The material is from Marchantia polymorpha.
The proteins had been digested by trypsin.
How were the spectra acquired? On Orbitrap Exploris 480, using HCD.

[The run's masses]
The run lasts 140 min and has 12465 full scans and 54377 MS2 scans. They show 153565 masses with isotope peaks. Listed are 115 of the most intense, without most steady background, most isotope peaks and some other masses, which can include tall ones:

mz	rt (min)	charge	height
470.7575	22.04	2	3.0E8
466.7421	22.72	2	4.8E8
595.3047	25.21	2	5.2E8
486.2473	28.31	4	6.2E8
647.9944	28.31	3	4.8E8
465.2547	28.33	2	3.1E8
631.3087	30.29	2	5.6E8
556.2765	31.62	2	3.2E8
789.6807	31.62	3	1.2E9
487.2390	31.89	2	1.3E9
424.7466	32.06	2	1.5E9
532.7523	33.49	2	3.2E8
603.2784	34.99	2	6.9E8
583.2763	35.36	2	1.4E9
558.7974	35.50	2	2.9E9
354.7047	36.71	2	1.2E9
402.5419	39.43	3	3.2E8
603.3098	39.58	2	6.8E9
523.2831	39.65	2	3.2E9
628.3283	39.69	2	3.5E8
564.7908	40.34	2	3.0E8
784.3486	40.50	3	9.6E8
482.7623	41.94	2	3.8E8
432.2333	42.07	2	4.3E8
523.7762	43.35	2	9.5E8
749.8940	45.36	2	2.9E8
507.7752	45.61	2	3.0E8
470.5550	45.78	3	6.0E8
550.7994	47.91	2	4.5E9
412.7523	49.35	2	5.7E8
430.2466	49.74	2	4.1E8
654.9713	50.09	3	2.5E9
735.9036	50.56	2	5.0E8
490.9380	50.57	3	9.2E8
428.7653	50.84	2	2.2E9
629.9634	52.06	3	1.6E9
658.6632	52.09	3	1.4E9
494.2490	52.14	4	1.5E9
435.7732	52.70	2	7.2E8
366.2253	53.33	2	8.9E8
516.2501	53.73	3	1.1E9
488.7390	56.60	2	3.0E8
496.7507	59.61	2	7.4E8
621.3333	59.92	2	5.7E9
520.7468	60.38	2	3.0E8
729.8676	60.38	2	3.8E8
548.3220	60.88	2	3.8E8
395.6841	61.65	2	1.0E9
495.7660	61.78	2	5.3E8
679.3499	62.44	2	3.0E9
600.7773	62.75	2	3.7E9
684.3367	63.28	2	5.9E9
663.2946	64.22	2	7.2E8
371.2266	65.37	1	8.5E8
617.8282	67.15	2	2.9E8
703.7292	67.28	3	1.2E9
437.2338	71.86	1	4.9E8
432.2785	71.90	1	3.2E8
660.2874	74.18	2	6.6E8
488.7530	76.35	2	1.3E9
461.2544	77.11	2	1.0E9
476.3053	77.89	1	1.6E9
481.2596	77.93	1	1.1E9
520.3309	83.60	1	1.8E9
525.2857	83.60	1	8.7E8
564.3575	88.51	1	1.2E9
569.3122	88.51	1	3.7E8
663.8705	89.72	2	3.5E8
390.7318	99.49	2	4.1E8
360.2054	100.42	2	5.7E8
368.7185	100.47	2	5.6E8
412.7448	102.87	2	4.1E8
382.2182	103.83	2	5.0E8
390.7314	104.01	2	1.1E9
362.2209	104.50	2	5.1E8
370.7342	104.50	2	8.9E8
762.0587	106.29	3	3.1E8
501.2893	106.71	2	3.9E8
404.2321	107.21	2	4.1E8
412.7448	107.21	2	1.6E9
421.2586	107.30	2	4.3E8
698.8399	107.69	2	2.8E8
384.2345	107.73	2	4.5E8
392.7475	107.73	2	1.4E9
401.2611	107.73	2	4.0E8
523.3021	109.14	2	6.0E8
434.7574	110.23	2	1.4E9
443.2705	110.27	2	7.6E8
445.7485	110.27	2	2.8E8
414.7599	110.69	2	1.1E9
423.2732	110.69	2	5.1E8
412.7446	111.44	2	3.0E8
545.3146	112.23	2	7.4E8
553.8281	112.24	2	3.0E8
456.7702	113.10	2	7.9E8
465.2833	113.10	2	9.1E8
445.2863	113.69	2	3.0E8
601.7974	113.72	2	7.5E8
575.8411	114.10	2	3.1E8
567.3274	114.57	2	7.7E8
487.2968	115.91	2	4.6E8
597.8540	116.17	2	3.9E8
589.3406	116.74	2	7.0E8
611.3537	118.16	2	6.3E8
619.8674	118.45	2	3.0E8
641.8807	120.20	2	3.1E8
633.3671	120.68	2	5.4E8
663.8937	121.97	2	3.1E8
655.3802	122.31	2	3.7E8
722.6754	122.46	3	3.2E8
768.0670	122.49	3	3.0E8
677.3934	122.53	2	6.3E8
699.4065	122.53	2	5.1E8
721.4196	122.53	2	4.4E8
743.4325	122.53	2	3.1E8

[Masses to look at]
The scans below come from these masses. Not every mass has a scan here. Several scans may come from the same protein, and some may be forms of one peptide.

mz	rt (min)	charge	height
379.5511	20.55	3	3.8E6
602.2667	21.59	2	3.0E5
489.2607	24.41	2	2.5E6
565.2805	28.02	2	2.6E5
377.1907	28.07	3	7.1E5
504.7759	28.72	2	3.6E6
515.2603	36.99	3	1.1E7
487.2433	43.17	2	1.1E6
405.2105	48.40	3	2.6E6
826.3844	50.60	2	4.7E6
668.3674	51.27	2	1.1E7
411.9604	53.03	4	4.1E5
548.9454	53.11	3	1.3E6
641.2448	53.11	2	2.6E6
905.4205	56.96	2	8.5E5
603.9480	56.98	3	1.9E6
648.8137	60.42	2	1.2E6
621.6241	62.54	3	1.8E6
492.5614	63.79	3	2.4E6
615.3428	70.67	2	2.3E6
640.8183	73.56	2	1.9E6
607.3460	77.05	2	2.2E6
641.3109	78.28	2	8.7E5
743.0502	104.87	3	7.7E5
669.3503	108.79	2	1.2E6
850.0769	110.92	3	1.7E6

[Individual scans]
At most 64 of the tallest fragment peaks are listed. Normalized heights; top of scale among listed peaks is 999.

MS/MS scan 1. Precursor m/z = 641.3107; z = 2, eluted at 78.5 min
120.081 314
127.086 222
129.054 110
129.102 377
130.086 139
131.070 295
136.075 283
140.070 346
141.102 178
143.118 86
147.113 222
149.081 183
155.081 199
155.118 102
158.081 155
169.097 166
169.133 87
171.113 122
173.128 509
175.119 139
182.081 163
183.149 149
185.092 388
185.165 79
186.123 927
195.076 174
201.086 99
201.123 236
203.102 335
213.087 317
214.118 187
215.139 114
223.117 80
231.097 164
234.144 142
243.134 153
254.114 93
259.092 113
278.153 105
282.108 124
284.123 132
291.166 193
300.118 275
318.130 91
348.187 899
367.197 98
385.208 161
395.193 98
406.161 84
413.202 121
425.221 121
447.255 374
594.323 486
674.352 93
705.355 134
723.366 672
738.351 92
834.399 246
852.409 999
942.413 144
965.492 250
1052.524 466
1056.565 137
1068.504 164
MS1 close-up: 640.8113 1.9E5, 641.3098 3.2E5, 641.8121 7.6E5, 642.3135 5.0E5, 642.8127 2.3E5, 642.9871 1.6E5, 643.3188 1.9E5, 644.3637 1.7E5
Interpreted peaks: 147.113 y1 +K | 278.153 y2 +M | 425.221 y3 +F | 1068.504 y9 | 214.118 b2 +NV | 129.102 y1-H2O | 130.086 y1-NH3 | 186.123 a2 | 120.081 imm(F)
Possible sequences:
1. NVDSNN[+0.9840]VLFMK: 30%
2. NVDSN[+0.9840]NVLFMK: 20%
Source protein: Uncharacterized protein (AXG93_1823s1020, A0A176VWK6), if the peptide is right

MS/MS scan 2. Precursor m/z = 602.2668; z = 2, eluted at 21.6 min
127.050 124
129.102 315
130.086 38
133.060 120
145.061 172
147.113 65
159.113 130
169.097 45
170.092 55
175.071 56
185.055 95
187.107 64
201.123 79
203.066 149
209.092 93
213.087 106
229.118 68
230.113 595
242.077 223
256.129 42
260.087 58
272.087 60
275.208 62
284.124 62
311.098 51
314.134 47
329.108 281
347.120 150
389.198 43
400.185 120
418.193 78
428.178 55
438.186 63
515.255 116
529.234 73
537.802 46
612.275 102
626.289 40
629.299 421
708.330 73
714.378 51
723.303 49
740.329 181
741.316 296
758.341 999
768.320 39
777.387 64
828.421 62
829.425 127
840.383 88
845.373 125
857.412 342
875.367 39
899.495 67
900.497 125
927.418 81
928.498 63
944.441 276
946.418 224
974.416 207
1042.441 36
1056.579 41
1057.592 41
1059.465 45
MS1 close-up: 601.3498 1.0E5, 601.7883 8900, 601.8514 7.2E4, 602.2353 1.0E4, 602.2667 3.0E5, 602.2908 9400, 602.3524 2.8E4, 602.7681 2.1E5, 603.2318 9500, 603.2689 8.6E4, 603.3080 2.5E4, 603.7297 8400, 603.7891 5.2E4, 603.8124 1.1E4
Interpreted peaks: 133.060 y1 +N | 230.113 y2 +P | 515.255 y4 +RE | 629.299 y5 +N | 758.341 y6 +E | 857.412 y7 +V | 944.441 y8 +S | 1059.465 y9 +D | 145.061 b2 +GS | 260.087 b3 +D | 347.120 b4 +S | 845.373 b8 | 974.416 b9 +E | 213.087 y2-NH3 | 612.275 y5-NH3 | 740.329 y6-H2O | 741.316 y6-NH3 | 840.383 y7-NH3 | 927.418 y8-NH3 | 1042.441 y9-NH3 | 127.050 b2-H2O | 242.077 b3-H2O | 329.108 b4-H2O | 428.178 b5-H2O | 946.418 a9 | 159.113 internal-SV-CO | 169.097 internal-SV-H2O | 175.071 internal-SD-CO | 185.055 internal-SD-H2O | 187.107 internal-SV | 201.123 internal-VE-CO | 203.066 internal-SD | 229.118 internal-VE | 529.234 internal-ENRE
Possible sequences:
1. GSDSVENREPN: 99%
Source protein: Uncharacterized protein (AXG93_1823s1020, A0A176VWK6)

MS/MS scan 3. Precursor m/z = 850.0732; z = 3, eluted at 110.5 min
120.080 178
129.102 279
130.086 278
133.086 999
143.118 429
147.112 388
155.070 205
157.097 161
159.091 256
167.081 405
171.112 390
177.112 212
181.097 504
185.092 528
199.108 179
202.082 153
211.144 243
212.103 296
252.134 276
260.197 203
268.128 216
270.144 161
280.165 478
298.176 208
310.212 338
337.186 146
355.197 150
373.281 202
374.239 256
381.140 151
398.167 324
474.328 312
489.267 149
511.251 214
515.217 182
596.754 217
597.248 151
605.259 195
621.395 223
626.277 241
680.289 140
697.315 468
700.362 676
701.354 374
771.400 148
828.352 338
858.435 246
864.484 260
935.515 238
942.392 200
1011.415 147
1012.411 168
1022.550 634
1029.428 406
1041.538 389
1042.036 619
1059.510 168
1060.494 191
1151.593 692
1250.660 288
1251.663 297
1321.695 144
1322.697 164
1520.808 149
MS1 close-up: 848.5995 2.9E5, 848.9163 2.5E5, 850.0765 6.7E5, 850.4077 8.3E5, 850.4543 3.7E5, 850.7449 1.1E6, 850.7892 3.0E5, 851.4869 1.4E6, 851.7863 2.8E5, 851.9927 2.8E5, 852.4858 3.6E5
Interpreted peaks: 147.112 y1 +K | 260.197 y2 +L | 373.281 y3 +L | 474.328 y4 +T | 621.395 y5 +F | 864.484 y7 +NE | 935.515 y8 +A | 1022.550 y9 +S | 1151.593 y10 +E | 1250.660 y11 +V | 1321.695 y12 +A | 212.103 b2 +NP | 398.167 b4 +DA | 511.251 b5 +L | 626.277 b6 +D | 697.315 b7 +A | 828.352 b8 +M | 942.392 b9 +N | 1029.428 b10 +S | 129.102 y1-H2O | 130.086 y1-NH3 | 381.140 b4-NH3 | 680.289 b7-NH3 | 1011.415 b10-H2O | 1012.411 b10-NH3 | 252.134 internal-PTA-H2O | 270.144 internal-PTA | 120.080 imm(F) | 1251.663 y11 13C | 1322.697 y12 13C
Possible sequences:
1. NPDALDAMNSPTAVESANEFTLLK: 90%
Source protein: Uncharacterized protein (AXG93_1823s1020, A0A176VWK6)

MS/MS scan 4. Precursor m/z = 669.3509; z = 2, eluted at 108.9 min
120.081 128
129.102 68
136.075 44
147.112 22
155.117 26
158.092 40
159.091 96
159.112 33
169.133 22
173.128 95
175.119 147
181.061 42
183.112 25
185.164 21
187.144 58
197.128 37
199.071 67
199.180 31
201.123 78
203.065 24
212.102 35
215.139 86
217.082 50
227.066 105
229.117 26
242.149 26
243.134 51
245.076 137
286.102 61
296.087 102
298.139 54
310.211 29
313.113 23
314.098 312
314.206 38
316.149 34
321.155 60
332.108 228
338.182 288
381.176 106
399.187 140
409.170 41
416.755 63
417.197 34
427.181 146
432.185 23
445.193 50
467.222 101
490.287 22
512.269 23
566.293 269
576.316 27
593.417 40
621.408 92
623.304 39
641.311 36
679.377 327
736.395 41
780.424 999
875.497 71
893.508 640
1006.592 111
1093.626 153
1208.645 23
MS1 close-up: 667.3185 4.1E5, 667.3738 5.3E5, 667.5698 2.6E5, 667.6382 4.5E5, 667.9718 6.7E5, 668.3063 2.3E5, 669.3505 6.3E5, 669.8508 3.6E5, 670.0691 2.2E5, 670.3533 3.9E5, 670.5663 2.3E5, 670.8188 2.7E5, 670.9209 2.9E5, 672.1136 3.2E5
Interpreted peaks: 175.119 y1 +R | 338.182 y2 +Y | 467.222 y3 +E | 566.293 y4 +V | 679.377 y5 +L | 780.424 y6 +T | 893.508 y7 +L | 1006.592 y8 +L | 1093.626 y9 +S | 1208.645 y10 +D | 245.076 b2 +ED | 332.108 b3 +S | 445.193 b4 +L | 158.092 y1-NH3 | 321.155 y2-NH3 | 875.497 y7-H2O | 227.066 b2-H2O | 314.098 b3-H2O | 427.181 b4-H2O | 641.311 b6-H2O | 217.082 a2 | 417.197 a4 | 173.128 internal-SL-CO | 183.112 internal-SL-H2O | 187.144 internal-LT-CO | 197.128 internal-LT-H2O | 201.123 internal-SL | 203.065 internal-DS | 215.139 internal-LT | 229.117 internal-VE | 298.139 internal-DSL-H2O | 314.206 internal-SLL | 316.149 internal-DSL | 136.075 imm(Y)
Possible sequences:
1. EDSLLTLVEYR: 99%
Source protein: Uncharacterized protein (AXG93_1823s1020, A0A176VWK6)

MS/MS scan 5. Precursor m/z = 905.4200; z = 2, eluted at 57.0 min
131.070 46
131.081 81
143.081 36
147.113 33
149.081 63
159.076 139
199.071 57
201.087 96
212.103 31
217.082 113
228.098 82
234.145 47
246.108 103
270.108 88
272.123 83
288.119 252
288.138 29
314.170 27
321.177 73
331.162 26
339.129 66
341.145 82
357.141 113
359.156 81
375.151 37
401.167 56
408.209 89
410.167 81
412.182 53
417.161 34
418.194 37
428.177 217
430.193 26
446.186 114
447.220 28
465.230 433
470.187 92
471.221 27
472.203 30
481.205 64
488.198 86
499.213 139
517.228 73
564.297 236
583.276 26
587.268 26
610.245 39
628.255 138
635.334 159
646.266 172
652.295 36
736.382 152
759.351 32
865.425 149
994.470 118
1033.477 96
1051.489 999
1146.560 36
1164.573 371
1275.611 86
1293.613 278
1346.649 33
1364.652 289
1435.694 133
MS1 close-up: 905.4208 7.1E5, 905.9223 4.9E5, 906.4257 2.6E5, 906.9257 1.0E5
Interpreted peaks: 147.113 y1 +K | 234.145 y2 +S | 321.177 y3 +S | 408.209 y4 +S | 465.230 y5 +G | 564.297 y6 +V | 635.334 y7 +A | 736.382 y8 +T | 865.425 y9 +E | 994.470 y10 +E | 1051.489 y11 +G | 1164.573 y12 +I | 1293.613 y13 +E | 1364.652 y14 +A | 1435.694 y15 +A | 159.076 b2 +SA | 246.108 b3 +S | 375.151 b4 +E | 446.186 b5 +A | 517.228 b6 +A | 646.266 b7 +E | 759.351 b8 +I | 447.220 y5-H2O | 1033.477 y11-H2O | 1146.560 y12-H2O | 1275.611 y13-H2O | 1346.649 y14-H2O | 228.098 b3-H2O | 357.141 b4-H2O | 428.177 b5-H2O | 499.213 b6-H2O | 628.255 b7-H2O | 131.081 a2 | 418.194 a5 | 143.081 internal-AA | 199.071 internal-SE-H2O | 201.087 internal-EA | 217.082 internal-SE | 270.108 internal-ASE-H2O | 272.123 internal-EAA | 288.119 internal-ASE | 314.170 internal-AEI | 331.162 internal-VGSS | 359.156 internal-ASEA | 401.167 internal-EAAE | 417.161 internal-GEET
Possible sequences:
1. SASEAAEIGEETAVGSSSK: 99%
Source protein: Uncharacterized protein (AXG93_1823s1020, A0A176VWK6)

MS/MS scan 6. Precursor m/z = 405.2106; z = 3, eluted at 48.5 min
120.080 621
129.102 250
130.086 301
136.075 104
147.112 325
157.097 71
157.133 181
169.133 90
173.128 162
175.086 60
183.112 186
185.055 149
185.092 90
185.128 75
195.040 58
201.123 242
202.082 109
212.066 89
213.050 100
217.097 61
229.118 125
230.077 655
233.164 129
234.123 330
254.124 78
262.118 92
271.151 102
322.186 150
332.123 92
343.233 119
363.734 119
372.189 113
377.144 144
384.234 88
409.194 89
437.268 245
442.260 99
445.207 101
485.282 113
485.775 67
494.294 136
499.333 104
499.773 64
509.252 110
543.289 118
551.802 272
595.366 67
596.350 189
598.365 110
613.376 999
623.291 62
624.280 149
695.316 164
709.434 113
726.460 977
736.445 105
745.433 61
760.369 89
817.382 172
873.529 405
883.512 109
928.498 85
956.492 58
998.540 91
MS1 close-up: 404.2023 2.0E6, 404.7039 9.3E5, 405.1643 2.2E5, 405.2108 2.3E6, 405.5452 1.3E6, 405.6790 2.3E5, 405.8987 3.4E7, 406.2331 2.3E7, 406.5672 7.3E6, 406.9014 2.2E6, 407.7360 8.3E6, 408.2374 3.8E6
Interpreted peaks: 147.112 y1 +K | 817.382 y7 | 409.194 y7^2 | 509.252 y9^2 +SI | 372.189 y10^3 +P | 129.102 y1-H2O | 130.086 y1-NH3 | 169.133 a2 | 120.080 imm(F)
Possible sequences:
1. VPSIGHEFAEK: 99%
Source protein: Uncharacterized protein (AXG93_1823s1020, A0A176VWK6)
Apparently also in the isolation window: LDNFINRPVK, 3+, precursor 405.90. Ions: 229.118 b2 | 343.233 y3 | 499.333 y4 | 613.376 y5 | 726.460 y6 | 873.529 y7

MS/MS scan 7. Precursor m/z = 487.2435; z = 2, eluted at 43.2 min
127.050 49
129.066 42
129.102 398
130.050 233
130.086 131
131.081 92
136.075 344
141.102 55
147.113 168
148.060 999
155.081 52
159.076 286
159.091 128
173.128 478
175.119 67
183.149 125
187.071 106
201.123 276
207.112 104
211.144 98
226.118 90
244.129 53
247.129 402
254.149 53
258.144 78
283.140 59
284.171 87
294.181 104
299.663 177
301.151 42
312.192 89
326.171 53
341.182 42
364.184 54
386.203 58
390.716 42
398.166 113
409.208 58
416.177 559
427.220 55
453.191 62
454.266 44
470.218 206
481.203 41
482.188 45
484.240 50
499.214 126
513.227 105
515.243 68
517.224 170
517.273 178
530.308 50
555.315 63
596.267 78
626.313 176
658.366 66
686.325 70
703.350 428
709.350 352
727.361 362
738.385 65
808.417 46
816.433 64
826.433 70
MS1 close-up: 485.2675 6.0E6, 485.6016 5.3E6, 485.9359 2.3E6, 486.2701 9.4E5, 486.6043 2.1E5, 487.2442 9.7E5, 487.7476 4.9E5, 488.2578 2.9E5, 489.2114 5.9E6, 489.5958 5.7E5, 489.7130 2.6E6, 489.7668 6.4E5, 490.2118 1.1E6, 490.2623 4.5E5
Interpreted peaks: 148.060 y1 +E | 247.129 y2 +V | 301.151 b3 +GDK | 416.177 b4 +D | 513.227 b5 +P | 626.313 b6 +I | 727.361 b7 +T | 364.184 b7^2 | 826.433 b8 +V | 130.050 y1-H2O | 283.140 b3-H2O | 398.166 b4-H2O | 709.350 b7-H2O | 808.417 b8-H2O | 294.181 internal-PIT-H2O | 312.192 internal-PIT | 326.171 internal-DPI | 341.182 internal-KDP | 427.220 internal-DPIT | 454.266 internal-KDPI
Possible sequences:
1. GDKDPITVE: 99%
Source protein: Uncharacterized protein (AXG93_1823s1020, A0A176VWK6)

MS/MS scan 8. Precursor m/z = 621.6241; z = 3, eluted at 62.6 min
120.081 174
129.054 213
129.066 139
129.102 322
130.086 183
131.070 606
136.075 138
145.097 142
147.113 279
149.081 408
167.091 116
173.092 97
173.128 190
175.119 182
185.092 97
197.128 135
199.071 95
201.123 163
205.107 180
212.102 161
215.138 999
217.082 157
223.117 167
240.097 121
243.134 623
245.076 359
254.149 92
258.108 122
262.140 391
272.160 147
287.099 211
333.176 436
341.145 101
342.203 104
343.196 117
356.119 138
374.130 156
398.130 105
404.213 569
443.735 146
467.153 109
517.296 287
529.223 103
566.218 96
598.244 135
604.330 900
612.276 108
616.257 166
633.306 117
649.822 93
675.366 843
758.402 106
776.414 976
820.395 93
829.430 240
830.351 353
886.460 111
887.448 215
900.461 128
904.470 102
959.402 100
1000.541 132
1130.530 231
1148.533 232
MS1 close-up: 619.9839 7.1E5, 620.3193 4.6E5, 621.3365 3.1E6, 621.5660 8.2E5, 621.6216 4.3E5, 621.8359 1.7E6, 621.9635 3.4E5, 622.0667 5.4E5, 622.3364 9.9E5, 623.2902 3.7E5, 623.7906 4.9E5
Interpreted peaks: 147.113 y1 +K | 262.140 y2 +D | 333.176 y3 +A | 167.091 y3^2 | 404.213 y4 +A | 517.296 y5 +L | 604.330 y6 +S | 675.366 y7 +A | 776.414 y8 +T | 904.470 y9 +Q | 1148.533 y11 +DE | 243.134 b2 +LE | 529.223 b5 +N[+0.9840]GN | 616.257 b6 +S | 830.351 b8 +VD | 959.402 b9 +E | 129.102 y1-H2O | 130.086 y1-NH3 | 758.402 y8-H2O | 886.460 y9-H2O | 887.448 y9-NH3 | 443.735 y9-H2O^2 | 1130.530 y11-H2O | 598.244 b6-H2O | 215.138 a2 | 145.097 internal-TA-CO | 173.092 internal-TA | 173.128 internal-SL-CO | 201.123 internal-SL | 217.082 internal-EN[+0.9840]-CO | 240.097 internal-EQ-H2O | 245.076 internal-EN[+0.9840] | 254.149 internal-ASL-H2O | 258.108 internal-EQ | 272.160 internal-ASL | 287.099 internal-N[+0.9840]GN | 343.196 internal-ASLA | 374.130 internal-N[+0.9840]GNS
Possible sequences:
1. LEN[+0.9840]GNSVDEQTASLAADK: 80%
2. LENGN[+0.9840]SVDEQTASLAADK: 15%
Source protein: Uncharacterized protein (AXG93_1823s1020, A0A176VWK6)

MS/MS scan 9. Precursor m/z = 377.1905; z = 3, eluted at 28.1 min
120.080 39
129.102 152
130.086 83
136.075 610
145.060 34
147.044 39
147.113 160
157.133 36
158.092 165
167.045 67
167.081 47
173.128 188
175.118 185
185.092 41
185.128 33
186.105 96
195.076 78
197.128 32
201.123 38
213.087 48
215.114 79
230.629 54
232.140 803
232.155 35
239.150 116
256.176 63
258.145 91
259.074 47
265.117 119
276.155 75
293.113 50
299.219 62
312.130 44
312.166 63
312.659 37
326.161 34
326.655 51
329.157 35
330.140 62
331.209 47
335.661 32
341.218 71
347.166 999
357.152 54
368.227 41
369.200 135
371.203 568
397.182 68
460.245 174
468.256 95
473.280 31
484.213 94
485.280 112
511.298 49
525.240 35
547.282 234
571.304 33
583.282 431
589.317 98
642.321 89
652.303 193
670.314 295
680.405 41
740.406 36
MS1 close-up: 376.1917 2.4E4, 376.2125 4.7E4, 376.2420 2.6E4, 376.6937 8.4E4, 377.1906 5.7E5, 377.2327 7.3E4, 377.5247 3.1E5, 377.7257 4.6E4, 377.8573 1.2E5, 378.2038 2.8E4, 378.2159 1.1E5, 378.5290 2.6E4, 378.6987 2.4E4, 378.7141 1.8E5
Interpreted peaks: 175.118 y1 +R | 232.140 y2 +G | 347.166 y3 +D | 230.629 y4^2 +L | 547.282 y5 +S | 256.176 b2 +VR | 371.203 b3 +D | 186.105 b3^2 | 468.256 b4 +P | 583.282 b5 +D | 670.314 b6 +S | 335.661 b6^2 | 158.092 y1-NH3 | 215.114 y2-NH3 | 329.157 y3-H2O | 330.140 y3-NH3 | 239.150 b2-NH3 | 120.080 b2-NH3^2 | 652.303 b6-H2O | 326.655 b6-H2O^2 | 642.321 a6 | 173.128 internal-SL-CO | 185.092 internal-DP-CO | 201.123 internal-SL | 213.087 internal-DP | 484.213 internal-RDPD
Possible sequences:
1. VRDPDSLDGR: 99%
Source protein: Uncharacterized protein (AXG93_1823s1020, A0A176VWK6)

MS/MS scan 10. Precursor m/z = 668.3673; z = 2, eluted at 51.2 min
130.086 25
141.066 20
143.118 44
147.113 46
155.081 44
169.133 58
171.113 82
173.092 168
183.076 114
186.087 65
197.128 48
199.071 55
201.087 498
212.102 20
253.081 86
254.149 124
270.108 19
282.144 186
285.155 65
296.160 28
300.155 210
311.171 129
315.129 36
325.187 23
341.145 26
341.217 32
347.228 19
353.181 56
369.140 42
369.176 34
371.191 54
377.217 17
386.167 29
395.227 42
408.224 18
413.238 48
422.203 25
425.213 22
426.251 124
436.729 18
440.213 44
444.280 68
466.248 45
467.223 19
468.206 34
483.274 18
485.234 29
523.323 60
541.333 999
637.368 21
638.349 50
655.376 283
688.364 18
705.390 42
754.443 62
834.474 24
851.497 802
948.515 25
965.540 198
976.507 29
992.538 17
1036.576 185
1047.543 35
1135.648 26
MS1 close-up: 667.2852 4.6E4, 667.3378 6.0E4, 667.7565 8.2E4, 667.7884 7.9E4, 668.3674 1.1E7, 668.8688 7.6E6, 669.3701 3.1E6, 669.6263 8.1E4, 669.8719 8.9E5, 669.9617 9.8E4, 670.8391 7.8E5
Interpreted peaks: 147.113 y1 +K | 347.228 y3 +TV | 444.280 y4 +P | 541.333 y5 +P | 655.376 y6 +N | 754.443 y7 +V | 851.497 y8 +P | 426.251 y8^2 | 965.540 y9 +N | 483.274 y9^2 | 1036.576 y10 +A | 1135.648 y11 +V | 201.087 b2 +EA | 300.155 b3 +V | 371.191 b4 +A | 485.234 b5 +N | 130.086 y1-NH3 | 523.323 y5-H2O | 637.368 y6-H2O | 638.349 y6-NH3 | 834.474 y8-NH3 | 948.515 y9-NH3 | 183.076 b2-H2O | 282.144 b3-H2O | 353.181 b4-H2O | 467.223 b5-H2O | 468.206 b5-NH3 | 173.092 a2 | 143.118 internal-AV-CO | 169.133 internal-PV-CO | 171.113 internal-AV | 186.087 internal-AN | 197.128 internal-PV | 212.102 internal-NP | 285.155 internal-VAN | 296.160 internal-PPT | 311.171 internal-NPV | 395.227 internal-PPTV | 408.224 internal-PVNP | 425.213 internal-NPVN
Possible sequences:
1. EAVANPVNPPTVK: 99%
Source protein: Uncharacterized protein (AXG93_1823s1020, A0A176VWK6)

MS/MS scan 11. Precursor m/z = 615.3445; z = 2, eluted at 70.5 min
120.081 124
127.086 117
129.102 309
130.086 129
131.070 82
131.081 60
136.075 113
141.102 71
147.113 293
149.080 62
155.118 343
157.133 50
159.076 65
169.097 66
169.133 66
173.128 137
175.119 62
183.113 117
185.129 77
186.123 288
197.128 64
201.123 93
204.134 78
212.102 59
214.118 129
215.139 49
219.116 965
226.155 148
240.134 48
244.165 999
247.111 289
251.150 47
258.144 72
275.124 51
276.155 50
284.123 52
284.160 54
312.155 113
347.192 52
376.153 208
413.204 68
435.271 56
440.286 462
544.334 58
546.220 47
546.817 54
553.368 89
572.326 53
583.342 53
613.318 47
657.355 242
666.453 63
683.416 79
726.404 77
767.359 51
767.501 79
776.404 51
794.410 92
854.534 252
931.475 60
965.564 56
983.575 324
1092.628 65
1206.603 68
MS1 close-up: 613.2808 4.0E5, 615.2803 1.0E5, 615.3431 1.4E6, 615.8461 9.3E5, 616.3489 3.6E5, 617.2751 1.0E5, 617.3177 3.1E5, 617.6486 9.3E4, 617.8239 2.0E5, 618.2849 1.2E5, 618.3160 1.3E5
Interpreted peaks: 147.113 y1 +K | 244.165 y2 +P | 440.286 y4 +PV | 553.368 y5 +L | 666.453 y6 +L | 767.501 y7 +T | 854.534 y8 +S | 983.575 y9 +E | 247.111 b2 +M[+15.9949]V | 376.153 b3 +E | 129.102 y1-H2O | 130.086 y1-NH3 | 226.155 y2-H2O | 965.564 y9-H2O | 183.113 b2-CH4SO | 312.155 b3-CH4SO | 546.220 b5-H2O | 613.318 b6-CH4SO | 726.404 b7-CH4SO | 219.116 a2 | 583.342 precursor-CH4SO^2 | 169.133 internal-PV-CO | 197.128 internal-PV | 215.139 internal-TL
Possible sequences:
1. M[+15.9949]VESTLLPVPK: 99%
Source protein: Uncharacterized protein (AXG93_1823s1020, A0A176VWK6)

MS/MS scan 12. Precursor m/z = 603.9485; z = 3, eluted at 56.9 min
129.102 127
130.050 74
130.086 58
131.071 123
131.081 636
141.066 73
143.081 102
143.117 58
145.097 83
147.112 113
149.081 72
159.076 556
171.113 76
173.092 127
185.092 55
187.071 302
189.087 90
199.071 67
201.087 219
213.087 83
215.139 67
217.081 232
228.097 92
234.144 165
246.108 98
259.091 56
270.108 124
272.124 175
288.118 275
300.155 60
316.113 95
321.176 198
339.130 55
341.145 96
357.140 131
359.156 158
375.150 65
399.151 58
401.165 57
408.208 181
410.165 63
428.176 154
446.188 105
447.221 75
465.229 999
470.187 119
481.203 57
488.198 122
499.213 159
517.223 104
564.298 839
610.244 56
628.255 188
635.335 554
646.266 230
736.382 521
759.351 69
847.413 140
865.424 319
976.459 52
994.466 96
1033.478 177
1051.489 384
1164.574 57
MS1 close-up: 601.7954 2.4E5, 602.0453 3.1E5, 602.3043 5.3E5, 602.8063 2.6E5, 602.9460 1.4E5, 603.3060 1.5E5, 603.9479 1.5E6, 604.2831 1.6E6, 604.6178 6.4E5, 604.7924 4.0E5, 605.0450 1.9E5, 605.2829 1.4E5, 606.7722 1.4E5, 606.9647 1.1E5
The same neutral mass as scan 5, at another charge and at about the same time. Recurring here: that scan's y5, y6, y7, y8, y9, y10, y11 and y12.
Interpreted peaks: 147.112 y1 +K | 234.144 y2 +S | 321.176 y3 +S | 408.208 y4 +S | 465.229 y5 +G | 564.298 y6 +V | 635.335 y7 +A | 736.382 y8 +T | 865.424 y9 +E | 994.466 y10 +E | 1051.489 y11 +G | 1164.574 y12 +I | 159.076 b2 +SA | 246.108 b3 +S | 375.150 b4 +E | 446.188 b5 +A | 517.223 b6 +A | 646.266 b7 +E | 759.351 b8 +I | 129.102 y1-H2O | 130.086 y1-NH3 | 447.221 y5-H2O | 847.413 y9-H2O | 976.459 y10-H2O | 1033.478 y11-H2O | 141.066 b2-H2O | 228.097 b3-H2O | 357.140 b4-H2O | 428.176 b5-H2O | 499.213 b6-H2O | 628.255 b7-H2O | 131.081 a2 | 143.081 internal-AA | 143.117 internal-IG-CO | 145.097 internal-TA-CO | 171.113 internal-IG | 173.092 internal-TA | 187.071 internal-GE | 189.087 internal-SE-CO | 199.071 internal-SE-H2O | 201.087 internal-EA | 217.081 internal-SE | 259.091 internal-EE | 270.108 internal-ASE-H2O | 272.124 internal-EAA | 288.118 internal-ASE | 300.155 internal-EIG | 316.113 internal-GEE | 359.156 internal-ASEA | 401.165 internal-EAAE
Possible sequences:
1. SASEAAEIGEETAVGSSSK: 99%
Source protein: Uncharacterized protein (AXG93_1823s1020, A0A176VWK6)

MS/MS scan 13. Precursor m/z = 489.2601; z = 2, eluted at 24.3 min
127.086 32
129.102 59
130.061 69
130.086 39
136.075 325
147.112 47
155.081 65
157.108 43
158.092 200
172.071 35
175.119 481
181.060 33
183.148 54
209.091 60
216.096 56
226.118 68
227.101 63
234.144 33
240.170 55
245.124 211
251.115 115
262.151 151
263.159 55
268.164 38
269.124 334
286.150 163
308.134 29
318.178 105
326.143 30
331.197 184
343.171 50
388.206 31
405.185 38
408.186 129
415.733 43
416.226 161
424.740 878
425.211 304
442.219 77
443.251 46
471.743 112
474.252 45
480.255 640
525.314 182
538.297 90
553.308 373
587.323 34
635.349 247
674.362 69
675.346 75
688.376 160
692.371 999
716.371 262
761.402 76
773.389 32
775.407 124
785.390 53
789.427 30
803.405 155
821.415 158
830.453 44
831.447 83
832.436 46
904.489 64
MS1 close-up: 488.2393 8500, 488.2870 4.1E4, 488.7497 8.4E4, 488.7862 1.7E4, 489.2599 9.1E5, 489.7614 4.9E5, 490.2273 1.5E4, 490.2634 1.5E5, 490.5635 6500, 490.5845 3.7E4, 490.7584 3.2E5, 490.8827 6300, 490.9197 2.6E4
Interpreted peaks: 175.119 y1 +R | 262.151 y2 +S | 425.211 y3 +Y | 538.297 y4 +I | 635.349 y5 +P | 318.178 y5^2 | 692.371 y6 +G | 424.740 y7^2 +R | 286.150 b2 +ER | 343.171 b3 +G | 553.308 b5 +PI | 716.371 b6 +Y | 803.405 b7 +S | 157.108 y1-H2O | 158.092 y1-NH3 | 245.124 y2-NH3 | 408.186 y3-NH3 | 674.362 y6-H2O | 675.346 y6-NH3 | 831.447 y7-NH3 | 415.733 y7-H2O^2 | 416.226 y7-NH3^2 | 269.124 b2-NH3 | 326.143 b3-NH3 | 785.390 b7-H2O | 525.314 a5 | 688.376 a6 | 775.407 a7 | 480.255 precursor-H2O^2 | 127.086 internal-GP-CO | 155.081 internal-GP | 268.164 internal-GPI | 136.075 imm(Y)
Possible sequences:
1. ERGPIYSR: 99%
Source protein: Uncharacterized protein (AXG93_1823s1020, A0A176VWK6)

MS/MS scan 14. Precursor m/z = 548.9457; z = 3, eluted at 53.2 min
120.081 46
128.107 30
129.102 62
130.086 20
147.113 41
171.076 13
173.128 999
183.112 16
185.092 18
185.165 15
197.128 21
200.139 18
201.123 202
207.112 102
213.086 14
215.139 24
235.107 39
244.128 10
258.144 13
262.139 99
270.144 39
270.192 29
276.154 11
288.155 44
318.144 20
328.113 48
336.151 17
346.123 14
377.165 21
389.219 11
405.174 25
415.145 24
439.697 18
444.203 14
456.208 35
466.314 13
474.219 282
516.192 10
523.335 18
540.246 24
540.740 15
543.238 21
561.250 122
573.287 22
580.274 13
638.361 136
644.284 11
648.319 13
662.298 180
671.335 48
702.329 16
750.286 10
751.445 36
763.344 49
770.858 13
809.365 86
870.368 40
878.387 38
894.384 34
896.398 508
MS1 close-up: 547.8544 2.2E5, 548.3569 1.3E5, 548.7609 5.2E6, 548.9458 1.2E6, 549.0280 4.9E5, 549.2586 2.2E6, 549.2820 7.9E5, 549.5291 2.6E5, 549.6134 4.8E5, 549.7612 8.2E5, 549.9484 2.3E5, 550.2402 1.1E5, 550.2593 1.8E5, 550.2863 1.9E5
Interpreted peaks: 147.113 y1 +K | 276.154 y2 +E | 648.319 y5 +DKE | 763.344 y6 +D | 894.384 y7 +M | 270.192 b2 +RL | 466.314 b4 +PV | 523.335 b5 +G | 638.361 b6 +D | 751.445 b7 +L | 129.102 y1-H2O | 130.086 y1-NH3 | 258.144 y2-H2O
Possible sequences:
1. RLPVGDLMDDKEEK: 90%
Source protein: Uncharacterized protein (AXG93_1823s1020, A0A176VWK6)

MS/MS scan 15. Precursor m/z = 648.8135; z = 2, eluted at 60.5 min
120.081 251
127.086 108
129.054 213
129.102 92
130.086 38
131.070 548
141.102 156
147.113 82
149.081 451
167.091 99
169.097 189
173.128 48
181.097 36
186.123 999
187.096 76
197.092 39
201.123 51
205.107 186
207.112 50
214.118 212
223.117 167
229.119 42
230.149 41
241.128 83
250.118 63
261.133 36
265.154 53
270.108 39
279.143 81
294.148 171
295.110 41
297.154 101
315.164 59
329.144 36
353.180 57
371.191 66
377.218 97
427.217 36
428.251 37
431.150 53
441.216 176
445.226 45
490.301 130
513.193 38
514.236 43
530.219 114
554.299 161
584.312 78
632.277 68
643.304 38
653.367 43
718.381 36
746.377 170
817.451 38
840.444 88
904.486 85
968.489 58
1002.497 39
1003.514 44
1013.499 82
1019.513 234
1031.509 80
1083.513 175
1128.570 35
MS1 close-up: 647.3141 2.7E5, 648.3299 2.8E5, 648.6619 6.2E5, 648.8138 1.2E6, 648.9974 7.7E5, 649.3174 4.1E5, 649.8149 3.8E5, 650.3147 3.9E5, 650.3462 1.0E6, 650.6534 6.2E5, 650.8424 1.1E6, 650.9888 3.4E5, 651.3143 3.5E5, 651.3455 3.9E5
Interpreted peaks: 147.113 y1 +K | 294.148 y2 +M[+15.9949] | 441.216 y3 +F | 554.299 y4 +L | 653.367 y5 +V | 968.489 y8 +SNN | 1083.513 y9 +D | 214.118 b2 +NV | 329.144 b3 +D | 530.219 b5 +SN | 129.102 y1-H2O | 130.086 y1-NH3 | 230.149 y2-CH4SO | 377.218 y3-CH4SO | 490.301 y4-CH4SO | 817.451 y7-CH4SO | 904.486 y8-CH4SO | 1019.513 y9-CH4SO | 197.092 b2-NH3 | 513.193 b5-NH3 | 186.123 a2 | 431.150 internal-DSNN | 120.081 imm(F)
Possible sequences:
1. NVDSNNVLFM[+15.9949]K: 99%
Source protein: Uncharacterized protein (AXG93_1823s1020, A0A176VWK6)

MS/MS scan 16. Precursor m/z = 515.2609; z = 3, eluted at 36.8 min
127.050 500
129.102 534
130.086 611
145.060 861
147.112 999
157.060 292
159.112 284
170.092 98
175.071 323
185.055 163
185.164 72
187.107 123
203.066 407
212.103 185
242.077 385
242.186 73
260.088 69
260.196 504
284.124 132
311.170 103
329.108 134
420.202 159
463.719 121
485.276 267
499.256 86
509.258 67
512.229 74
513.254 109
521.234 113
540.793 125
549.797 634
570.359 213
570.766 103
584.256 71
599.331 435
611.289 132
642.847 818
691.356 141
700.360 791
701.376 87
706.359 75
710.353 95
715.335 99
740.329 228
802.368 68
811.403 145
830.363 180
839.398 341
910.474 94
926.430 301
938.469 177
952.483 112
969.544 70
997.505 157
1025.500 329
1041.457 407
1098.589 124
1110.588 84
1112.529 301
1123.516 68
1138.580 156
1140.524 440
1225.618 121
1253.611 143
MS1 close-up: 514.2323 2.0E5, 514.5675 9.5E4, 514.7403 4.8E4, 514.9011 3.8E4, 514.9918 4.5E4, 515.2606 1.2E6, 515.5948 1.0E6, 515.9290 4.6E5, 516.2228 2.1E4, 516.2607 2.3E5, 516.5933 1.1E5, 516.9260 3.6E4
Compared with scan 2, the neutral mass is about 340.24 Da heavier. Shared peaks include that scan's b2 and b3. Moved by the same mass: that scan's y2 to 570.359 (y5 here), y5 to 969.544 (y8 here), y6 to 1098.589 (y9 here).
Interpreted peaks: 147.112 y1 +K | 260.196 y2 +I | 570.359 y5 +PNV | 969.544 y8 +NRE | 485.276 y8^2 | 1098.589 y9 +E | 549.797 y9^2 | 599.331 y10^2 +V | 642.847 y11^2 +S | 700.360 y12^2 +D | 145.060 b2 +GS | 260.088 b3 +D | 129.102 y1-H2O | 130.086 y1-NH3 | 242.186 y2-H2O | 540.793 y9-H2O^2 | 691.356 y12-H2O^2 | 127.050 b2-H2O | 242.077 b3-H2O | 329.108 b4-H2O | 584.256 b11-H2O^2 | 509.258 precursor-H2O^3 | 159.112 internal-SV-CO | 175.071 internal-SD-CO | 185.055 internal-SD-H2O | 187.107 internal-SV | 203.066 internal-SD | 212.103 internal-PN | 311.170 internal-PNV
Possible sequences:
1. GSDSVENREPNVIK: 99%
Source protein: Uncharacterized protein (AXG93_1823s1020, A0A176VWK6)

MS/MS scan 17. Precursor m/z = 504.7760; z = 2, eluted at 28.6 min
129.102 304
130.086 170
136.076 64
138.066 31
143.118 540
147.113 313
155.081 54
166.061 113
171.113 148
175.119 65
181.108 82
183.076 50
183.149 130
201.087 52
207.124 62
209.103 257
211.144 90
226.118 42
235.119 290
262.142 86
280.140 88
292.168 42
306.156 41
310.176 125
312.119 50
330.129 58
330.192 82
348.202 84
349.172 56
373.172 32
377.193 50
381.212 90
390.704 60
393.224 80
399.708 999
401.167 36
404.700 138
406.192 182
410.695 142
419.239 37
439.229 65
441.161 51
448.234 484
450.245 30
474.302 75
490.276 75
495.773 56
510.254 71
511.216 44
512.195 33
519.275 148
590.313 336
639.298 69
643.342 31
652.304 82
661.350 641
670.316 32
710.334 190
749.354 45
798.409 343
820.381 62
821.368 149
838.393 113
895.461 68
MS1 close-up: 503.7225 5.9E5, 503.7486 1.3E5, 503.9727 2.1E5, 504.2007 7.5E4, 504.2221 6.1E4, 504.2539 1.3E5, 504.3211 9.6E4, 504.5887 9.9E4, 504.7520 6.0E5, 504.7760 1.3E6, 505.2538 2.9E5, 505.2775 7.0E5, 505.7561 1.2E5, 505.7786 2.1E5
Interpreted peaks: 147.113 y1 +K | 262.142 y2 +D | 349.172 y3 +S | 406.192 y4 +G | 519.275 y5 +I | 590.313 y6 +A | 661.350 y7 +A | 798.409 y8 +H | 399.708 y8^2 | 895.461 y9 +P | 448.234 y9^2 | 211.144 b2 +LP | 348.202 b3 +H | 419.239 b4 +A | 490.276 b5 +A | 129.102 y1-H2O | 130.086 y1-NH3 | 643.342 y7-H2O | 390.704 y8-H2O^2 | 439.229 y9-H2O^2 | 330.192 b3-H2O | 183.149 a2 | 495.773 precursor-H2O^2 | 143.118 internal-IG-CO | 171.113 internal-IG | 181.108 internal-HA-CO | 207.124 internal-PH-CO | 209.103 internal-HA | 235.119 internal-PH | 280.140 internal-HAA | 306.156 internal-PHA | 373.172 internal-IGSD | 377.193 internal-PHAA | 393.224 internal-HAAI
Possible sequences:
1. LPHAAIGSDK: 99%
Source protein: Uncharacterized protein (AXG93_1823s1020, A0A176VWK6)

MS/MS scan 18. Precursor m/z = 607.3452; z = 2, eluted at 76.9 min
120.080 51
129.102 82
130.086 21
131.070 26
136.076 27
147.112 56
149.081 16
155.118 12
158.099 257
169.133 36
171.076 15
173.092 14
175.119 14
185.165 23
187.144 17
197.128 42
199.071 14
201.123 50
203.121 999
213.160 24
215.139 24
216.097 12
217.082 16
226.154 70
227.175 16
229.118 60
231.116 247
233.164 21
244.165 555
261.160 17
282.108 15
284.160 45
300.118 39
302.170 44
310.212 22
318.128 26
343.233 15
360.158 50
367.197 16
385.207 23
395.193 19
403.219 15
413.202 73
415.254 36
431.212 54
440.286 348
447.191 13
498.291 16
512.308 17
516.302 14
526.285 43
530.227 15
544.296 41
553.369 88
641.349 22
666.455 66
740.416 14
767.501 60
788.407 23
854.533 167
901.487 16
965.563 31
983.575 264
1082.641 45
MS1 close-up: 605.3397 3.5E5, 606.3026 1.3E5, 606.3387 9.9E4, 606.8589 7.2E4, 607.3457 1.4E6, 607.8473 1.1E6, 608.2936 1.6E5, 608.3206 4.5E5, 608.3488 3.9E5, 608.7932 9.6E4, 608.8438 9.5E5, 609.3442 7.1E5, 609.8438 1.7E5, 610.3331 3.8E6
Against scan 11, this peptide measures about 16.00 Da lighter. Shared peaks include scan 11's y1, y2, y4, y5, y6, y7, y8 and y9. Moved by the same mass: scan 11's b2 to 231.116, b3 to 360.158.
Interpreted peaks: 147.112 y1 +K | 244.165 y2 +P | 343.233 y3 +V | 440.286 y4 +P | 553.369 y5 +L | 666.455 y6 +L | 767.501 y7 +T | 854.533 y8 +S | 983.575 y9 +E | 1082.641 y10 +V | 231.116 b2 +MV | 360.158 b3 +E | 447.191 b4 +S | 129.102 y1-H2O | 130.086 y1-NH3 | 226.154 y2-H2O | 965.563 y9-H2O | 530.227 b5-H2O | 203.121 a2 | 169.133 internal-PV-CO | 187.144 internal-TL-CO | 197.128 internal-PV | 199.071 internal-ES-H2O | 201.123 internal-VE-CO | 215.139 internal-TL | 217.082 internal-ES | 227.175 internal-LL | 229.118 internal-VE | 284.160 internal-STL-H2O | 300.118 internal-EST-H2O | 302.170 internal-STL | 310.212 internal-LPV | 318.128 internal-EST | 415.254 internal-STLL | 431.212 internal-ESTL
Possible sequences:
1. MVESTLLPVPK: 99%
Source protein: Uncharacterized protein (AXG93_1823s1020, A0A176VWK6)

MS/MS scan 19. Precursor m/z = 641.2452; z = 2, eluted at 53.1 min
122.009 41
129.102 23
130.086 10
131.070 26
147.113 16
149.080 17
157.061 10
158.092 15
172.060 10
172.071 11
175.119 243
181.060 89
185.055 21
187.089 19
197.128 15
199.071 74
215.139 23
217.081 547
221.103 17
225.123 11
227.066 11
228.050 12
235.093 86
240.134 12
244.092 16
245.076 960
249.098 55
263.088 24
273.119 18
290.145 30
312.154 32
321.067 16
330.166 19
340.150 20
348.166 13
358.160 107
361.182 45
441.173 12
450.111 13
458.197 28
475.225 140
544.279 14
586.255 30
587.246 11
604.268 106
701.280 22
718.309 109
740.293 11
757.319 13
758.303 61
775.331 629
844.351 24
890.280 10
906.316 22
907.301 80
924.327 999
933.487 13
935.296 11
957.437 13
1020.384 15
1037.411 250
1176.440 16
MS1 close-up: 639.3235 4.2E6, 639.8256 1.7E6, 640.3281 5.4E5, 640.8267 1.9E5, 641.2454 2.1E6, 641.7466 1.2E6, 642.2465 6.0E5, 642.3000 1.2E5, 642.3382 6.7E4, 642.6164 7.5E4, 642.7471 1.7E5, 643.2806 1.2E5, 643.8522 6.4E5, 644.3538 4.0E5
Interpreted peaks: 175.119 y1 +R | 290.145 y2 +D | 361.182 y3 +A | 475.225 y4 +N | 604.268 y5 +E | 718.309 y6 +N | 775.331 y7 +G | 924.327 y8 +C[+45.9877] | 1037.411 y9 +L | 245.076 b2 +DE | 358.160 b3 +L | 158.092 y1-NH3 | 273.119 y2-NH3 | 458.197 y4-NH3 | 586.255 y5-H2O | 587.246 y5-NH3 | 701.280 y6-NH3 | 757.319 y7-H2O | 758.303 y7-NH3 | 906.316 y8-H2O | 907.301 y8-NH3 | 1020.384 y9-NH3 | 227.066 b2-H2O | 340.150 b3-H2O | 217.081 a2 | 330.166 a3 | 172.071 internal-GN | 235.093 internal-LC[+45.9877]-CO | 244.092 internal-NE | 263.088 internal-LC[+45.9877] | 321.067 internal-C[+45.9877]GN | 450.111 internal-C[+45.9877]GNE
Possible sequences:
1. DELC[+45.9877]GNENADR: 99%
Source protein: Uncharacterized protein (AXG93_1823s1020, A0A176VWK6)

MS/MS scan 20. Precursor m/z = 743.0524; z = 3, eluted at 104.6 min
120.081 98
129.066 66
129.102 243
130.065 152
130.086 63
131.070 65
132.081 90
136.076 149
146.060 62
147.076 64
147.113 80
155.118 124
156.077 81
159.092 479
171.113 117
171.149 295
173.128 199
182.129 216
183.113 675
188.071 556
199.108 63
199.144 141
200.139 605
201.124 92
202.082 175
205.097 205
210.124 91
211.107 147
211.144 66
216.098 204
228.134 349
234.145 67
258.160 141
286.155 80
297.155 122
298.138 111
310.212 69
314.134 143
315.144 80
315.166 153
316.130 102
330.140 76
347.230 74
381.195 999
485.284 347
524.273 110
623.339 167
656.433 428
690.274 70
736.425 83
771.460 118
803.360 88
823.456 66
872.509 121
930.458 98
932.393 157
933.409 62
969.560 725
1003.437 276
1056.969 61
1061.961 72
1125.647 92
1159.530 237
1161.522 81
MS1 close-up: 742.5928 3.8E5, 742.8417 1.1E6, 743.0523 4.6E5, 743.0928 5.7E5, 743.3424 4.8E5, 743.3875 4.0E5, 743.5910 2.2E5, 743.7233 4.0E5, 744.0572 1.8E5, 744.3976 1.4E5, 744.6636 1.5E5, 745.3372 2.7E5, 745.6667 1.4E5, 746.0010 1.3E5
Interpreted peaks: 147.113 y1 +K | 234.145 y2 +S | 347.230 y3 +L | 656.433 y6 +PLV | 771.460 y7 +D | 872.509 y8 +T | 969.560 y9 +P | 485.284 y9^2 | 1125.647 y11 +GV | 690.274 b6 | 803.360 b7 +L | 932.393 b8 +E | 1003.437 b9 +A | 1159.530 b11 +VG | 129.102 y1-H2O | 130.086 y1-NH3 | 228.134 internal-AVG | 310.212 internal-PLV | 314.134 internal-PTD | 524.273 internal-PTDPL | 623.339 internal-PTDPLV
Possible sequences:
1. GKDEEMLEAVGVPTDPLVLSK: 98%
Source protein: Uncharacterized protein (AXG93_1823s1020, A0A176VWK6)

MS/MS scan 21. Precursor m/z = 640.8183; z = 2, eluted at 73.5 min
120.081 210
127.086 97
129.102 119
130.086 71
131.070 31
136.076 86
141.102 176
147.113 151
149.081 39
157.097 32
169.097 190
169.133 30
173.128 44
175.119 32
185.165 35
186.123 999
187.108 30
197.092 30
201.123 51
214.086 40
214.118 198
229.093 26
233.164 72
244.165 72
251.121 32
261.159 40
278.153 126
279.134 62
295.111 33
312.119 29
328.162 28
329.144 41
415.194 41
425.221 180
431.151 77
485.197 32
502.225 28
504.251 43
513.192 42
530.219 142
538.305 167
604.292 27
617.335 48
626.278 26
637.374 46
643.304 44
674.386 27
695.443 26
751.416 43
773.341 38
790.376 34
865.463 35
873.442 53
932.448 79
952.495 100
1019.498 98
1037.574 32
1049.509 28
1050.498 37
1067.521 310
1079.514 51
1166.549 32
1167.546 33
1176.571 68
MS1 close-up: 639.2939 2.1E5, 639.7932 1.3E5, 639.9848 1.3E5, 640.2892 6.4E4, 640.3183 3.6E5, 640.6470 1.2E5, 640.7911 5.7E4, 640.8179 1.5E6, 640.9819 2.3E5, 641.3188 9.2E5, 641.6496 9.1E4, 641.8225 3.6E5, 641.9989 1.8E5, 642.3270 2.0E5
Relative to scan 15, the neutral mass is about 15.99 Da lighter. Shared peaks include that scan's b2, b3, b5 and y1. Shifted by that mass: that scan's y2 to 278.153, y3 to 425.221, y4 to 538.305, y5 to 637.374, y8 to 952.495.
Interpreted peaks: 147.113 y1 +K | 278.153 y2 +M | 425.221 y3 +F | 538.305 y4 +L | 637.374 y5 +V | 751.416 y6 +N | 865.463 y7 +N | 952.495 y8 +S | 1067.521 y9 +D | 214.118 b2 +NV | 329.144 b3 +D | 530.219 b5 +SN | 129.102 y1-H2O | 130.086 y1-NH3 | 1049.509 y9-H2O | 1050.498 y9-NH3 | 197.092 b2-NH3 | 312.119 b3-NH3 | 513.192 b5-NH3 | 186.123 a2 | 502.225 a5 | 229.093 internal-NN | 233.164 internal-LF-CO | 261.159 internal-LF | 328.162 internal-NNV | 415.194 internal-SNNV | 431.151 internal-DSNN | 120.081 imm(F)
Possible sequences:
1. NVDSNNVLFMK: 99%
Source protein: Uncharacterized protein (AXG93_1823s1020, A0A176VWK6)

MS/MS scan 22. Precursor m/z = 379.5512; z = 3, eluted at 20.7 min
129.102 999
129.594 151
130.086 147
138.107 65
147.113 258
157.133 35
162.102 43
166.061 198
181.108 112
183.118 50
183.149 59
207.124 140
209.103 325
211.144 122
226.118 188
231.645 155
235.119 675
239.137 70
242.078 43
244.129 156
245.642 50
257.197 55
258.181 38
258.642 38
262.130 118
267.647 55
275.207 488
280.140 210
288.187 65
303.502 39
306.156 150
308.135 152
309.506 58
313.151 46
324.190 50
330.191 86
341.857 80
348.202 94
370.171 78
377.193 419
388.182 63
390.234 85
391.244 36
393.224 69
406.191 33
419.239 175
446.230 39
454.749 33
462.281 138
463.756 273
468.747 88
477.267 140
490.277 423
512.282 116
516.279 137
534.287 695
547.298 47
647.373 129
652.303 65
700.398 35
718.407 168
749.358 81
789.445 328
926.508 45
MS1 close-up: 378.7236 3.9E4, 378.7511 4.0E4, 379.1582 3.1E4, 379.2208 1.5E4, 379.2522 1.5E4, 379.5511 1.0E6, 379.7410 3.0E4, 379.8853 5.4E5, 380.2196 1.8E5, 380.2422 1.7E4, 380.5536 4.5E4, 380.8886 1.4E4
Relative to scan 17, the neutral mass is about 128.09 Da heavier. Recurring here: that scan's b2, b3, b4, b5 and y1. Moved by the same mass: that scan's y2 to 390.234 (y3 here), y3 to 477.267 (y4 here), y4 to 534.287 (y5 here), y5 to 647.373 (y6 here), y6 to 718.407 (y7 here).
Interpreted peaks: 147.113 y1 +K | 275.207 y2 +K | 138.107 y2^2 | 390.234 y3 +D | 477.267 y4 +S | 239.137 y4^2 | 534.287 y5 +G | 267.647 y5^2 | 647.373 y6 +I | 324.190 y6^2 | 718.407 y7 +A | 789.445 y8 +A | 926.508 y9 +H | 463.756 y9^2 | 309.506 y9^3 | 512.282 y10^2 +P | 341.857 y10^3 | 211.144 b2 +LP | 348.202 b3 +H | 419.239 b4 +A | 490.277 b5 +A | 245.642 b5^2 | 129.102 y1-H2O | 130.086 y1-NH3 | 257.197 y2-H2O | 258.181 y2-NH3 | 129.594 y2-NH3^2 | 516.279 y5-H2O | 258.642 y5-H2O^2 | 700.398 y7-H2O | 454.749 y9-H2O^2 | 330.191 b3-H2O | 183.149 a2 | 391.244 a4 | 462.281 a5 | 181.108 internal-HA-CO | 207.124 internal-PH-CO | 209.103 internal-HA | 235.119 internal-PH | 244.129 internal-DK | 280.140 internal-HAA | 306.156 internal-PHA | 377.193 internal-PHAA | 388.182 internal-GSDK | 393.224 internal-HAAI | 547.298 internal-PHAAIG
Possible sequences:
1. LPHAAIGSDKK: 99%
Source protein: Uncharacterized protein (AXG93_1823s1020, A0A176VWK6)

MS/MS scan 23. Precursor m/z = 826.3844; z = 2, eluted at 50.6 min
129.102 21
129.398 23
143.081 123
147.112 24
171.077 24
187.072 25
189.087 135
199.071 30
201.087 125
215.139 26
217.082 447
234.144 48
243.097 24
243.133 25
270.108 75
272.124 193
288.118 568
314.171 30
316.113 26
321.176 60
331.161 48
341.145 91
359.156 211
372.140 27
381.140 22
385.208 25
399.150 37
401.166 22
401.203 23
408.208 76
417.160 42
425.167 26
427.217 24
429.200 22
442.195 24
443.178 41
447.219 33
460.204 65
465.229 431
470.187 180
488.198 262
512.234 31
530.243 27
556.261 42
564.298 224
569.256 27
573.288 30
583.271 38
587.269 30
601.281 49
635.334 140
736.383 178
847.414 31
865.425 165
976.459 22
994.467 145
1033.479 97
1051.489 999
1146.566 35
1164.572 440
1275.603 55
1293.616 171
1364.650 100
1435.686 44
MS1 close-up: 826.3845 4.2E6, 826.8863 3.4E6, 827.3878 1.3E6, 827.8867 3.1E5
Compared with scan 12, the neutral mass is about 158.07 Da lighter. Recurring here: scan 12's y5, y6, y7, y8, y9, y10, y11 and y12. Moved by the same mass: scan 12's b4 to 217.082 (b2 here), b5 to 288.118 (b3 here), b6 to 359.156 (b4 here), b7 to 488.198 (b5 here), b8 to 601.281 (b6 here).
Interpreted peaks: 147.112 y1 +K | 234.144 y2 +S | 321.176 y3 +S | 408.208 y4 +S | 465.229 y5 +G | 564.298 y6 +V | 635.334 y7 +A | 736.383 y8 +T | 865.425 y9 +E | 994.467 y10 +E | 1051.489 y11 +G | 1164.572 y12 +I | 1293.616 y13 +E | 1364.650 y14 +A | 1435.686 y15 +A | 217.082 b2 +SE | 288.118 b3 +A | 359.156 b4 +A | 488.198 b5 +E | 601.281 b6 +I | 129.102 y1-H2O | 447.219 y5-H2O | 847.414 y9-H2O | 976.459 y10-H2O | 1033.479 y11-H2O | 1146.566 y12-H2O | 1275.603 y13-H2O | 199.071 b2-H2O | 270.108 b3-H2O | 341.145 b4-H2O | 470.187 b5-H2O | 583.271 b6-H2O | 189.087 a2 | 331.161 a4 | 460.204 a5 | 573.288 a6 | 143.081 internal-AA | 187.072 internal-GE | 201.087 internal-EA | 215.139 internal-EI-CO | 243.133 internal-EI | 272.124 internal-EAA | 314.171 internal-AEI | 316.113 internal-GEE | 385.208 internal-AAEI | 401.166 internal-EAAE | 401.203 internal-ETAV | 417.160 internal-GEET | 429.200 internal-EIGE
Possible sequences:
1. SEAAEIGEETAVGSSSK: 99%
Source protein: Uncharacterized protein (AXG93_1823s1020, A0A176VWK6)

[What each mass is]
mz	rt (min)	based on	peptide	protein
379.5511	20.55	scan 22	LPHAAIGSDKK	Uncharacterized protein (A0A176VWK6)
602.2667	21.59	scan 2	GSDSVENREPN	Uncharacterized protein (A0A176VWK6)
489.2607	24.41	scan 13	ERGPIYSR	Uncharacterized protein (A0A176VWK6)
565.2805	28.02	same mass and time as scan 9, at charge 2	VRDPDSLDGR	Uncharacterized protein (A0A176VWK6)
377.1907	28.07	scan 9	VRDPDSLDGR	Uncharacterized protein (A0A176VWK6)
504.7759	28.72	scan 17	LPHAAIGSDK	Uncharacterized protein (A0A176VWK6)
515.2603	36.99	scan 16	GSDSVENREPNVIK	Uncharacterized protein (A0A176VWK6)
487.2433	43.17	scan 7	GDKDPITVE	Uncharacterized protein (A0A176VWK6)
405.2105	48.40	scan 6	VPSIGHEFAEK	Uncharacterized protein (A0A176VWK6)
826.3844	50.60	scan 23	SEAAEIGEETAVGSSSK	Uncharacterized protein (A0A176VWK6)
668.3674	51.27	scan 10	EAVANPVNPPTVK	Uncharacterized protein (A0A176VWK6)
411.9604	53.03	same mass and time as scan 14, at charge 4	RLPVGDLMDDKEEK	Uncharacterized protein (A0A176VWK6)
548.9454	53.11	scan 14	RLPVGDLMDDKEEK	Uncharacterized protein (A0A176VWK6)
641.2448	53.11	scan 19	DELC[+45.9877]GNENADR	Uncharacterized protein (A0A176VWK6)
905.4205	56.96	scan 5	SASEAAEIGEETAVGSSSK	Uncharacterized protein (A0A176VWK6)
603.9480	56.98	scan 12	SASEAAEIGEETAVGSSSK	Uncharacterized protein (A0A176VWK6)
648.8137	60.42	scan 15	NVDSNNVLFM[+15.9949]K	Uncharacterized protein (A0A176VWK6)
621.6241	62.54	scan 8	LEN[+0.9840]GNSVDEQTASLAADK (site uncertain)	Uncharacterized protein (A0A176VWK6)
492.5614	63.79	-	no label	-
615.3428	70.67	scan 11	M[+15.9949]VESTLLPVPK	Uncharacterized protein (A0A176VWK6)
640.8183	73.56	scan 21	NVDSNNVLFMK	Uncharacterized protein (A0A176VWK6)
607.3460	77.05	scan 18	MVESTLLPVPK	Uncharacterized protein (A0A176VWK6)
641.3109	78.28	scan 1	NVDSNN[+0.9840]VLFMK (only a guess)	Uncharacterized protein (A0A176VWK6), if the peptide is right
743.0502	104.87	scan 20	GKDEEMLEAVGVPTDPLVLSK	Uncharacterized protein (A0A176VWK6)
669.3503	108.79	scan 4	EDSLLTLVEYR	Uncharacterized protein (A0A176VWK6)
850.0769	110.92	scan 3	NPDALDAMNSPTAVESANEFTLLK	Uncharacterized protein (A0A176VWK6)

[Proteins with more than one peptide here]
- Scans 2, 3, 4, 5, 6, 7, 8, 9, 10, 11, 12, 13, 14, 15, 16, 17, 18, 19, 20, 21, 22 and 23: 19 peptides of Uncharacterized protein (AXG93_1823s1020, A0A176VWK6). These scans cover residues 11-24, 34-51, 73-83, 204-213, 319-329, 358-371, 398-408, 561-579, 658-670, 678-709, 714-724, 828-836, 841-859 and 875-898 of its 1905 residues. Scan 1 may belong here too.